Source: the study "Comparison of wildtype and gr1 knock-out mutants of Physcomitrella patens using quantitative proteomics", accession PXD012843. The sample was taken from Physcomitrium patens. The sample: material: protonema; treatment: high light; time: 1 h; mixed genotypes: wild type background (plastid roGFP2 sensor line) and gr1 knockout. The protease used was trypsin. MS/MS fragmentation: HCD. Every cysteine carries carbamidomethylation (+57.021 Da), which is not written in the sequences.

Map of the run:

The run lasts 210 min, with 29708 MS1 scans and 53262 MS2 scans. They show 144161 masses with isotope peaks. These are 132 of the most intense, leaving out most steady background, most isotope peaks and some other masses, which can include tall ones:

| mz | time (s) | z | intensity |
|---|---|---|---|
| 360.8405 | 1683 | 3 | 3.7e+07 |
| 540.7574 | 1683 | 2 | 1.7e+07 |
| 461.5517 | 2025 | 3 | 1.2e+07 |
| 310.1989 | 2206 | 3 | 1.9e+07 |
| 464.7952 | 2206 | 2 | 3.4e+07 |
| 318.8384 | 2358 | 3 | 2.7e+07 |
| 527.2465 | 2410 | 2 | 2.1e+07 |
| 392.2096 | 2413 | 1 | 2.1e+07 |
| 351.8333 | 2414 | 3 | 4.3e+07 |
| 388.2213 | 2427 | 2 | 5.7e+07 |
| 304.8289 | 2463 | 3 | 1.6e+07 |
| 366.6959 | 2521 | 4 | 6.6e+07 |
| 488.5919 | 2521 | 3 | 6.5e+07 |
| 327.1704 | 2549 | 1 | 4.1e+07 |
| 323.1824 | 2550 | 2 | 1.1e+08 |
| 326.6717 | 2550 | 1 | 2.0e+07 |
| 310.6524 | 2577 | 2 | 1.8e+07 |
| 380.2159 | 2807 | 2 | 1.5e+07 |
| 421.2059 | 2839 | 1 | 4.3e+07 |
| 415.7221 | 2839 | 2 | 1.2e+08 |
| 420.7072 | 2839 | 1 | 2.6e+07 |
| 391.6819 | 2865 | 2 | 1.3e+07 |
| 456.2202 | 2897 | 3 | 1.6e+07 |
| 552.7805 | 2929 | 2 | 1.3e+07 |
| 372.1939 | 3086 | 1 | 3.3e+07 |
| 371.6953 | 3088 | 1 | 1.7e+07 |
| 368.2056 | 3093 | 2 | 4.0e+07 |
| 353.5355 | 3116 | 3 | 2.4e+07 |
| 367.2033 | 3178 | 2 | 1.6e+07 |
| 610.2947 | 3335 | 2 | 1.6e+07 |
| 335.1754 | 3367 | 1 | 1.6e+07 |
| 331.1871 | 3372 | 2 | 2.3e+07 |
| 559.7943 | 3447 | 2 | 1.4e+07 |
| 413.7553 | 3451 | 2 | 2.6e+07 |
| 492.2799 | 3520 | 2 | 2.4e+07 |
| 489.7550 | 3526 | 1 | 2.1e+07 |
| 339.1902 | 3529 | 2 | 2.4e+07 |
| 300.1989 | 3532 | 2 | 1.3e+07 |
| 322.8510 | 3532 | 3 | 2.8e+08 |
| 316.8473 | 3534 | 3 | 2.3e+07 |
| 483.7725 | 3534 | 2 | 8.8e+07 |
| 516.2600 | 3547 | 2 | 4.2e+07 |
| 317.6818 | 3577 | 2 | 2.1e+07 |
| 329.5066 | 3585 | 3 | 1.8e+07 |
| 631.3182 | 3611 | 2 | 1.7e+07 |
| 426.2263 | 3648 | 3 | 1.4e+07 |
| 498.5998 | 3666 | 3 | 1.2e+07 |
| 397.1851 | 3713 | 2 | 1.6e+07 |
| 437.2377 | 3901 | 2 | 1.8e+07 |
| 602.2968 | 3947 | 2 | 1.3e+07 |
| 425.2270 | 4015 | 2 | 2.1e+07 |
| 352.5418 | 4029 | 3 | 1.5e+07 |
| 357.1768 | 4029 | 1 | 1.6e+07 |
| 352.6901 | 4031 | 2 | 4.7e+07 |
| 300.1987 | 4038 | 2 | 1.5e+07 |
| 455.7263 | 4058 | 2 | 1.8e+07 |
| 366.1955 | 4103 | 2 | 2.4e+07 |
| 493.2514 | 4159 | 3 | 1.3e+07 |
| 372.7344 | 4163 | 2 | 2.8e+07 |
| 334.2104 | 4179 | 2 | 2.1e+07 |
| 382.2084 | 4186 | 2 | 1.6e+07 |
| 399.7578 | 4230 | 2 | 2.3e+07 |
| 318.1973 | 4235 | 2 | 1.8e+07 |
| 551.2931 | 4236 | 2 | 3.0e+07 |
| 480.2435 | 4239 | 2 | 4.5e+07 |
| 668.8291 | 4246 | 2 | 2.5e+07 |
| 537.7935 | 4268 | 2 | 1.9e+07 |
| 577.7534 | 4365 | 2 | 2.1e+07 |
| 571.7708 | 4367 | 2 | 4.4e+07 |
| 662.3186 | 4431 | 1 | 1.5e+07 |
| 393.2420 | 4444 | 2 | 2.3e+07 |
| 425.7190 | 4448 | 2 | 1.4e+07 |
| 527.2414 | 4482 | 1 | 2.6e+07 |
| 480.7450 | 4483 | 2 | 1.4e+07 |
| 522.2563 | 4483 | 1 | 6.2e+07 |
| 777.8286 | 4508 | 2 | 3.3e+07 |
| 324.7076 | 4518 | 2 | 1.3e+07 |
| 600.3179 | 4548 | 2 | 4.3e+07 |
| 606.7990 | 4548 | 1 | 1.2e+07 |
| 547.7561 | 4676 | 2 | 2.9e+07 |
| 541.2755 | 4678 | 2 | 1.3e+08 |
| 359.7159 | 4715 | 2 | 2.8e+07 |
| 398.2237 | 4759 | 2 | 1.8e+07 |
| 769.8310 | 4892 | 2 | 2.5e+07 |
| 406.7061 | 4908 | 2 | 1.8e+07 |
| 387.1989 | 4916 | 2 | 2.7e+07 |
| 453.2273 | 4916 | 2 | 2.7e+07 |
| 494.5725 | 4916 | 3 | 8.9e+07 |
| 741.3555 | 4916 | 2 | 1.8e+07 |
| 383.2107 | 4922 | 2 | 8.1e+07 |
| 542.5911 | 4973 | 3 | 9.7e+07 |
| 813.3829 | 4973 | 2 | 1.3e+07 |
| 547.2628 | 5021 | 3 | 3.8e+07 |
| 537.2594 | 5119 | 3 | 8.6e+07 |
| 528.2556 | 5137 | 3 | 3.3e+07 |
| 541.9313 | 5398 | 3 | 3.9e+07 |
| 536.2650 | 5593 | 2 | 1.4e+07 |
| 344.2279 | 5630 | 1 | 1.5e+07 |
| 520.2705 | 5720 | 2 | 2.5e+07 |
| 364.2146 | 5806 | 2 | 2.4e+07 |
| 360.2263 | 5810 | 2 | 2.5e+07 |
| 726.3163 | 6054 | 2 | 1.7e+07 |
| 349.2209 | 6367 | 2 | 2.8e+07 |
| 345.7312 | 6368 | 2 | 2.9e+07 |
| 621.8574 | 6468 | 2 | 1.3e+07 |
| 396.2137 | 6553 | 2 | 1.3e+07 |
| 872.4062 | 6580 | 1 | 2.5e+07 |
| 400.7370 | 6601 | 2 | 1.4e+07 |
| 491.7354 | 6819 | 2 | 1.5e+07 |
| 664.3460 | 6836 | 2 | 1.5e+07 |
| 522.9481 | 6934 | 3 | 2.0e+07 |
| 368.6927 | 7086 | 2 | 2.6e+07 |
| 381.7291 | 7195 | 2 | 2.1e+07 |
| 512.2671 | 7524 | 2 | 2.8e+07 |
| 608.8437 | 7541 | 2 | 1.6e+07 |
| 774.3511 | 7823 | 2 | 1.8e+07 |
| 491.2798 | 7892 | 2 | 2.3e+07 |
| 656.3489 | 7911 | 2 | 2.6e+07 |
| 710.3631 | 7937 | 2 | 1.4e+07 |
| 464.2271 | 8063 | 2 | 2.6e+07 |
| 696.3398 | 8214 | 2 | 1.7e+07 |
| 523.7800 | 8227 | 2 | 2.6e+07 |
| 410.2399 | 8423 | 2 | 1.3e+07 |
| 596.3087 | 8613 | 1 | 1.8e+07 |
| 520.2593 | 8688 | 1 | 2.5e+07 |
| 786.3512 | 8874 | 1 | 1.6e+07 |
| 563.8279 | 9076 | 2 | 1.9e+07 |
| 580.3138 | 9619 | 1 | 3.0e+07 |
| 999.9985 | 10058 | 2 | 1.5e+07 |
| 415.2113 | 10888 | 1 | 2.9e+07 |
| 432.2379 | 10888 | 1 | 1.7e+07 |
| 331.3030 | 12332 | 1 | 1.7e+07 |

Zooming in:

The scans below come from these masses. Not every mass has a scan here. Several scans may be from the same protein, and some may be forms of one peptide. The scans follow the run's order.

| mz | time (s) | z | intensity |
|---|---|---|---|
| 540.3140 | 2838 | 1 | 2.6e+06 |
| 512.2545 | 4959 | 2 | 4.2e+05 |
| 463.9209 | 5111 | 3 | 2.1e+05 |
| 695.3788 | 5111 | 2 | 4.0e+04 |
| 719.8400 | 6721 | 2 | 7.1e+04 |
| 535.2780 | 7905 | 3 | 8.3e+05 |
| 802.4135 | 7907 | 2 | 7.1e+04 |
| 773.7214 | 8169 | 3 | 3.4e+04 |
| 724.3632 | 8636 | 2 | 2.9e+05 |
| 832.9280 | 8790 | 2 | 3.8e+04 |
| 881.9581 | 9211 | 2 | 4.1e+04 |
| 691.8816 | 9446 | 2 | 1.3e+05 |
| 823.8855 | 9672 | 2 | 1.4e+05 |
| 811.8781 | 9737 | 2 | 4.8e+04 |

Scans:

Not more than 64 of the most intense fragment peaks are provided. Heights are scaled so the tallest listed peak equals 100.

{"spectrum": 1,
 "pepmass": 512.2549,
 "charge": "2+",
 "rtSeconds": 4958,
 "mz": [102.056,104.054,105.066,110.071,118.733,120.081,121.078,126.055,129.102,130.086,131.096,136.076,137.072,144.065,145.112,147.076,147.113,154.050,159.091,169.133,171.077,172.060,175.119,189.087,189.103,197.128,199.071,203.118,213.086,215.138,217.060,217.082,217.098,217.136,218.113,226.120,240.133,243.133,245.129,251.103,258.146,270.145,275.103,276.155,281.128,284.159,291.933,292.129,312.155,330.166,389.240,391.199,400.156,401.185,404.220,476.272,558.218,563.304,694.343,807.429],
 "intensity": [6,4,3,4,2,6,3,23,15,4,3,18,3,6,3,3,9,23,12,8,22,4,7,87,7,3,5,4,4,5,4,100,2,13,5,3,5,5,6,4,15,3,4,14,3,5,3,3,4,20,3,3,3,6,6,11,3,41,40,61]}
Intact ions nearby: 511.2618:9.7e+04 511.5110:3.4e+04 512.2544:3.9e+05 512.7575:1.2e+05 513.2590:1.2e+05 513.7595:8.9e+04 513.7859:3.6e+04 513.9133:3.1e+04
Possible peptides:
1. SELMSSIEK	99%
Matched peaks: immonium E = 102.056 | immonium M = 104.054 | y1-H2O+ = 129.102 | y1-NH3+ = 130.086 | y1+ = 147.113 | a2+ = 189.087 | b2-H2O+ = 199.071 | int. EL-CO = 215.138 | b2+ = 217.082 | int. LM-CO = 217.136 | int. EL = 243.133 | int. LM = 245.129 | y2-H2O+ = 258.146 | y2+ = 276.155 | b3-H2O+ = 312.155 | b3+ = 330.166 | y3+ = 389.240 | y7++ = 404.220 | y4+ = 476.272 | y5+ = 563.304 | y6+ = 694.343 | y7+ = 807.429

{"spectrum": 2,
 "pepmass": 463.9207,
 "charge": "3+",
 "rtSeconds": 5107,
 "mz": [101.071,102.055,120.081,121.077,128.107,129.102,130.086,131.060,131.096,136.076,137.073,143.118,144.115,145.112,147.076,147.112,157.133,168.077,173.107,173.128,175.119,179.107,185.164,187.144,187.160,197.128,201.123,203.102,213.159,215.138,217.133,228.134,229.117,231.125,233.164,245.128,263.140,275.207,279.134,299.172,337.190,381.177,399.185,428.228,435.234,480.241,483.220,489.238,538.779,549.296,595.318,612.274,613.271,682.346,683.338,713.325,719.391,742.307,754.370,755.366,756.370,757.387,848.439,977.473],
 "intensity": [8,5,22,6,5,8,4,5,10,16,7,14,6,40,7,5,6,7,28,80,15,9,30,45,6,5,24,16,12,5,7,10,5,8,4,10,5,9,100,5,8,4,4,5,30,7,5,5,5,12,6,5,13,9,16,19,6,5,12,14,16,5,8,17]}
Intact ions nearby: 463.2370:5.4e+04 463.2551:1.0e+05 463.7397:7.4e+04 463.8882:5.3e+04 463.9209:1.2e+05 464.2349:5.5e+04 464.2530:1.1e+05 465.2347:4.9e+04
Possible peptides:
1. SILVEESEIDKK	99%
Matched peaks: immonium E = 102.055 | y1-H2O+ = 129.102 | y1-NH3+ = 130.086 | y1+ = 147.112 | a2+ = 173.128 | b2+ = 201.123 | y2+ = 275.207 | y8-H2O++ = 480.241 | y8++ = 489.238 | y9++ = 538.779 | y10++ = 595.318 | y6+ = 719.391 | y7+ = 848.439 | y8+ = 977.473

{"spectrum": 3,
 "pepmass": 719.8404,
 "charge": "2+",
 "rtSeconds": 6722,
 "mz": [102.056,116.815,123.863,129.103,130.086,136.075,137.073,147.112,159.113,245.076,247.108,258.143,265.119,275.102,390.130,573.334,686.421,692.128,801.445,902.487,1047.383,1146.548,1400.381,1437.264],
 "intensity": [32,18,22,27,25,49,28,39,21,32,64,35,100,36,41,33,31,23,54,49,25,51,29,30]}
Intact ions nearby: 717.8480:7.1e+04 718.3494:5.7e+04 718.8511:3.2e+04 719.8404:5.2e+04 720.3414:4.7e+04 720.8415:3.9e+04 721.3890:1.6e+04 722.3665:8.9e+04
Possible peptides:
1. EYDETDLANLQK	99%
Matched peaks: a1+ = 102.056 | y1-H2O+ = 129.103 | y1-NH3+ = 130.086 | immonium Y = 136.075 | y1+ = 147.112 | int. DE = 245.076 | y2-NH3+ = 258.143 | a2+ = 265.119 | b2-H2O+ = 275.102 | b3-H2O+ = 390.130 | y5+ = 573.334 | y6+ = 686.421 | y7+ = 801.445 | y8+ = 902.487 | y10+ = 1146.548

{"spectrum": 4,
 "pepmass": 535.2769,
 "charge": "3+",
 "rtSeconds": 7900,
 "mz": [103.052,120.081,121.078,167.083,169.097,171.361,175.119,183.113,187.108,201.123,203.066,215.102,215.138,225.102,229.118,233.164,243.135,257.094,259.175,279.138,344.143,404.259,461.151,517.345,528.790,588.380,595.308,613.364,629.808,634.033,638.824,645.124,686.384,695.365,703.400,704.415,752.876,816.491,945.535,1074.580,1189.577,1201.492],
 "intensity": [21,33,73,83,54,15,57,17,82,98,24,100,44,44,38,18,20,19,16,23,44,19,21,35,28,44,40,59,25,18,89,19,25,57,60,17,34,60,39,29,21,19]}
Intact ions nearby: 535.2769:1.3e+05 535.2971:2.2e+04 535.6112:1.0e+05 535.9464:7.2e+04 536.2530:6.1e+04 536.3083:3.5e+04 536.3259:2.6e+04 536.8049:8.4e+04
Possible peptides:
1. VDLSDEELDALTKR	99%
Matched peaks: y1+ = 175.119 | int. LS-H2O = 183.113 | a2+ = 187.108 | int. LS = 201.123 | int. SD = 203.066 | b2+ = 215.102 | int. LT = 215.138 | int. DL = 229.118 | int. EL = 243.135 | y4++ = 259.175 | y3+ = 404.259 | int. SDEE = 461.151 | y4+ = 517.345 | y9-H2O++ = 528.790 | y5+ = 588.380 | y10++ = 595.308 | y11-H2O++ = 629.808 | y11++ = 638.824 | y6-NH3+ = 686.384 | y12++ = 695.365 | y6+ = 703.400 | y13++ = 752.876 | y7+ = 816.491 | y8+ = 945.535 | y9+ = 1074.580

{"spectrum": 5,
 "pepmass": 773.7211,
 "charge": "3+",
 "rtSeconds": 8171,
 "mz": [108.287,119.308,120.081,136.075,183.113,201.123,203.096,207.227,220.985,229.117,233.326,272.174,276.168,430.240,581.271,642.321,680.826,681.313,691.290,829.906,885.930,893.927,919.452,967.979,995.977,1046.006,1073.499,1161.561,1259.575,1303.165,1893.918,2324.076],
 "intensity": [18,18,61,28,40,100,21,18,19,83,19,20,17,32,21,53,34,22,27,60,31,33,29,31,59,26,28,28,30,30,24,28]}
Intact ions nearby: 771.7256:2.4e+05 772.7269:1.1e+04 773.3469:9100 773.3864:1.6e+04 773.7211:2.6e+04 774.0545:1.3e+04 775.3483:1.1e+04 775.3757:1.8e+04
Possible peptides:
1. EVVGFQGQLTWDTSKPDGTPR selected as M+1	90%
Matched peaks: immonium F = 120.081 | a2+ = 201.123 | b2+ = 229.117 | y2+ = 272.174 | y4+ = 430.240 | y6+ = 642.321 | y12++ = 680.826 | y15++ = 829.906 | y16++ = 893.927 | y18++ = 995.977

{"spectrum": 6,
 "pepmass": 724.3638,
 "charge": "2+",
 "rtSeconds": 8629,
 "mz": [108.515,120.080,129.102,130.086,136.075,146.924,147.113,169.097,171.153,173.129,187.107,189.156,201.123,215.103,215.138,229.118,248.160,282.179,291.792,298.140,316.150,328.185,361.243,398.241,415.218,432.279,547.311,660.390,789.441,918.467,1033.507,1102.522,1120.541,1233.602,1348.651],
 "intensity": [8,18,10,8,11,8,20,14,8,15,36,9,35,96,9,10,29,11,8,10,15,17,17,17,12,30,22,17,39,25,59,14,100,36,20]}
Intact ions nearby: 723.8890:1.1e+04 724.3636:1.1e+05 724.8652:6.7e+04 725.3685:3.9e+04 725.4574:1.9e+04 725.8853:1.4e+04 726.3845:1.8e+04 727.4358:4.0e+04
Compared with scan 4, the neutral mass is about 156.10 Da lighter. Shared peaks include that scan's b2+. Moved by the same mass: scan 4's y3+ to 248.160 (y2+ here), y4+ to 361.243 (y3+ here), y5+ to 432.279 (y4+ here), y6+ to 547.311 (y5+ here), y7+ to 660.390 (y6+ here).
Possible peptides:
1. VDLSDEELDALTK	99%
Matched peaks: y1-H2O+ = 129.102 | y1-NH3+ = 130.086 | y1+ = 147.113 | int. LS-CO = 173.129 | a2+ = 187.107 | int. LS = 201.123 | b2+ = 215.103 | int. LT = 215.138 | int. DL = 229.118 | y2+ = 248.160 | int. DLS-H2O = 298.140 | int. DLS = 316.150 | b3+ = 328.185 | y3+ = 361.243 | b4+ = 415.218 | y4+ = 432.279 | y5+ = 547.311 | y6+ = 660.390 | y7+ = 789.441 | y8+ = 918.467 | y9+ = 1033.507 | y10-H2O+ = 1102.522 | y10+ = 1120.541 | y11+ = 1233.602 | y12+ = 1348.651

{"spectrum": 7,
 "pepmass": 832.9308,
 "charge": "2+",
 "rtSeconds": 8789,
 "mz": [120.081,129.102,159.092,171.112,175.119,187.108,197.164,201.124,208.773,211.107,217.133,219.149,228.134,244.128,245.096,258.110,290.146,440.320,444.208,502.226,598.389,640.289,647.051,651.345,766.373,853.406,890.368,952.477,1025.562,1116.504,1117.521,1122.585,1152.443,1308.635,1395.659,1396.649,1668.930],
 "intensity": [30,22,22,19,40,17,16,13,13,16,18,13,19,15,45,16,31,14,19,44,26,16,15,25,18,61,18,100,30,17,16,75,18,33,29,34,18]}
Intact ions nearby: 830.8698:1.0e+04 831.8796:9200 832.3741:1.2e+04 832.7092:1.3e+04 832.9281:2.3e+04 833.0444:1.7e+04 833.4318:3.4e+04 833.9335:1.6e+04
Possible peptides:
1. LGVSGEGIVSDSFIER	99%
Matched peaks: immonium F = 120.081 | b2+ = 171.112 | y1+ = 175.119 | int. VS = 187.108 | int. GVS = 244.128 | y5+ = 651.345 | y6+ = 766.373 | y7+ = 853.406 | y8+ = 952.477 | y10+ = 1122.585 | y12+ = 1308.635 | y13+ = 1395.659

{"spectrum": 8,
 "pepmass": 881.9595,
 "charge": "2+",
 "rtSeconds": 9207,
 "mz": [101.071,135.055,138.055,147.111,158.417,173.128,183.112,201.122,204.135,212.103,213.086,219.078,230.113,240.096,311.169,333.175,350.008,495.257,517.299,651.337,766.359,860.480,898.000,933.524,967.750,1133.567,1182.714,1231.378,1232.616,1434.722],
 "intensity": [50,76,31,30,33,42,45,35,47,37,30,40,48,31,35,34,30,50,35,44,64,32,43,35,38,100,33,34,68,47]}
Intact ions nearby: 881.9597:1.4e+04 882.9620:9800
Possible peptides:
1. VTQTTVDSAITEALEGK	99%
Matched peaks: immonium Q = 101.071 | y1+ = 147.111 | a2+ = 173.128 | b2-H2O+ = 183.112 | b2+ = 201.122 | y2+ = 204.135 | int. TQ-H2O = 212.103 | int. TQ = 230.113 | b3-H2O+ = 311.169 | y3+ = 333.175 | y5+ = 517.299 | y8+ = 860.480 | y11+ = 1133.567 | y12+ = 1232.616 | y14+ = 1434.722

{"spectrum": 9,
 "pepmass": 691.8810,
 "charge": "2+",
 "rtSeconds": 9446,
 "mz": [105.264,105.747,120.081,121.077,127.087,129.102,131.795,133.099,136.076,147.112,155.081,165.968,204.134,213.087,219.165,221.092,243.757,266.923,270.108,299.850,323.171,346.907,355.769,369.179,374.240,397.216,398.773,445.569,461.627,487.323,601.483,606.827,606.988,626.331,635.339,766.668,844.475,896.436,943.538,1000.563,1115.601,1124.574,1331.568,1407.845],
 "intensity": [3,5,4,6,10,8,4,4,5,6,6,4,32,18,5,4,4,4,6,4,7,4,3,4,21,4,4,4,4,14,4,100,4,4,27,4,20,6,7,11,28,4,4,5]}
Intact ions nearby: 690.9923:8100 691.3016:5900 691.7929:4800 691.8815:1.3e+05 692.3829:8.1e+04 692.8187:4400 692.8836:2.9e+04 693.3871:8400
Possible peptides:
1. LGPN[+0.9840]GVEEVLGLGK	99%
Matched peaks: int. GP-CO = 127.087 | y1-H2O+ = 129.102 | y1+ = 147.112 | int. GP = 155.081 | y2+ = 204.134 | int. PN[+0.9840] = 213.087 | int. GPN[+0.9840] = 270.108 | int. PN[+0.9840]GV = 369.179 | y4+ = 374.240 | y5+ = 487.323 | y12++ = 606.827 | y13-H2O++ = 626.331 | y13++ = 635.339 | y8+ = 844.475 | b9+ = 896.436 | y9+ = 943.538 | y10+ = 1000.563 | y11+ = 1115.601

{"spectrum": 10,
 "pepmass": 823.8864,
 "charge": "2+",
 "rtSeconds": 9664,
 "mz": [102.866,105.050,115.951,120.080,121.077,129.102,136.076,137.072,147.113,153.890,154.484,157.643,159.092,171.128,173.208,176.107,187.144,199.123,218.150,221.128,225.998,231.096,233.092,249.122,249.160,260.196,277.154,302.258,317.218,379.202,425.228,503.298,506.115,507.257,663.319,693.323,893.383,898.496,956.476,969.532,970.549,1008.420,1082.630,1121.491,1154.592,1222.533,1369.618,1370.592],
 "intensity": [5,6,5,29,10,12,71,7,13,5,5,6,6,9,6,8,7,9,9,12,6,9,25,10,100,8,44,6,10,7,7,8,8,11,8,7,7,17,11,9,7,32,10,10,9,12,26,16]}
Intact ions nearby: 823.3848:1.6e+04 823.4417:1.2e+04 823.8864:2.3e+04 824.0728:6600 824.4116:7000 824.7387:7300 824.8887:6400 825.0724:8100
Possible peptides:
1. YIFTIDDDCWVAK selected as M+1	99%
Matched peaks: immonium F = 120.080 | y1-H2O+ = 129.102 | immonium Y = 136.076 | y1+ = 147.113 | immonium W = 159.092 | y2+ = 218.150 | int. FT-CO = 221.128 | int. FT = 249.122 | a2+ = 249.160 | b2+ = 277.154 | y3+ = 317.218 | y4+ = 503.298 | int. DDDC = 506.115 | b4-H2O+ = 507.257 | y7+ = 893.383 | y8+ = 1008.420 | y9+ = 1121.491 | y10+ = 1222.533 | y11+ = 1369.618

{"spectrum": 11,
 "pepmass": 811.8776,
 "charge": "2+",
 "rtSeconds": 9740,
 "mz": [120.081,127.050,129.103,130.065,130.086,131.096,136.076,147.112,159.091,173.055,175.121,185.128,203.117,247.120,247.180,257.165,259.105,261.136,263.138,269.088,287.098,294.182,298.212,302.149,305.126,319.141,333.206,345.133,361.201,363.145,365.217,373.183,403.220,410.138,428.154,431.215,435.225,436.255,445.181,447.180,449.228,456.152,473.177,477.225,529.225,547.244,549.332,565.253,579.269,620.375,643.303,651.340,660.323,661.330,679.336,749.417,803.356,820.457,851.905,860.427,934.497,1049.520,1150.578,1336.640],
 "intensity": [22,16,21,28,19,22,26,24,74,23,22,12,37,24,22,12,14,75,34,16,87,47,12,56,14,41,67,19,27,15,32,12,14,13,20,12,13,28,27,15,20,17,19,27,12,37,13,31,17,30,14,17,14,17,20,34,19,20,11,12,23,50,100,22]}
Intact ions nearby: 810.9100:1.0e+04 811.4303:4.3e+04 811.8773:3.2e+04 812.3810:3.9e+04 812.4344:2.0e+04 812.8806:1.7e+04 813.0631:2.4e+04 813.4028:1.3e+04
Possible peptides:
1. N[+0.9840]GNWTDNAEALAAFK	95%
Matched peaks: immonium F = 120.081 | y1-H2O+ = 129.103 | y1-NH3+ = 130.086 | y1+ = 147.112 | immonium W = 159.091 | b2+ = 173.055 | int. AL = 185.128 | a3+ = 259.105 | b3-H2O+ = 269.088 | b3+ = 287.098 | y2+ = 294.182 | y3+ = 365.217 | y4+ = 436.255 | a4+ = 445.181 | b4-NH3+ = 456.152 | b4+ = 473.177 | y5+ = 549.332 | y6+ = 620.375 | y7+ = 749.417 | parent-NH3++ = 803.356 | y8+ = 820.457 | y9+ = 934.497 | y10+ = 1049.520 | y11+ = 1150.578 | y12+ = 1336.640

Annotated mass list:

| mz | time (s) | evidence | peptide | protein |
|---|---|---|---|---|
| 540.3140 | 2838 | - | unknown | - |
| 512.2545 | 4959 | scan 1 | SELMSSIEK | Malate dehydrogenase (A0A2K1JPZ2) |
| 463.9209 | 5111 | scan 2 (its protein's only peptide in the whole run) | SILVEESEIDKK | Peroxisomal membrane protein PEX14 (A9TTH7) (rests on one peptide) |
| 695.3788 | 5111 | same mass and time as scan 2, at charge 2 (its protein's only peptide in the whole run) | SILVEESEIDKK | Peroxisomal membrane protein PEX14 (A9TTH7) (rests on one peptide) |
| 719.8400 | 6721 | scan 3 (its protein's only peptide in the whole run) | EYDETDLANLQK | Translation machinery associated TMA7 (A0A2K1IG76) (rests on one peptide) |
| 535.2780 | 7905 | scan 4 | VDLSDEELDALTKR | Malate dehydrogenase (A0A2K1JPZ2) |
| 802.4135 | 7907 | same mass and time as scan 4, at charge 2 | VDLSDEELDALTKR | Malate dehydrogenase (A0A2K1JPZ2) |
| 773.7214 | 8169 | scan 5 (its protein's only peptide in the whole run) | EVVGFQGQLTWDTSKPDGTPR selected as M+1 | GDP-L-fucose synthase (A9TR20) (rests on one peptide) |
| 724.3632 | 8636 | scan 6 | VDLSDEELDALTK | Malate dehydrogenase (A0A2K1JPZ2) |
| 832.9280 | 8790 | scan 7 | LGVSGEGIVSDSFIER | Peptidase S49 domain-containing protein (A0A2K1KUG2) |
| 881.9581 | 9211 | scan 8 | VTQTTVDSAITEALEGK | Peptidase S49 domain-containing protein (A0A2K1KUG2) |
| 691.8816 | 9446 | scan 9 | LGPN[+0.9840]GVEEVLGLGK | Malate dehydrogenase (A0A2K1JPZ2) |
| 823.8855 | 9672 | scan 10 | YIFTIDDDCWVAK selected as M+1 | UDP-arabinopyranose mutase (A0A7I4AWG0) |
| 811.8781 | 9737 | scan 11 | N[+0.9840]GNWTDNAEALAAFK | Lipoxygenase (A4ZFY7) |

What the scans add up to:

- Scans 1, 4, 6 and 9: 4 peptides of Malate dehydrogenase (LOC112290003, A0A2K1JPZ2). These scans cover residues 222-235, 301-314 and 328-336 of its 345 residues.
- Scans 7 and 8: 2 peptides of Peptidase S49 domain-containing protein (LOC112280451, A0A2K1KUG2). These scans cover residues 108-124 and 452-467 of its 763 residues.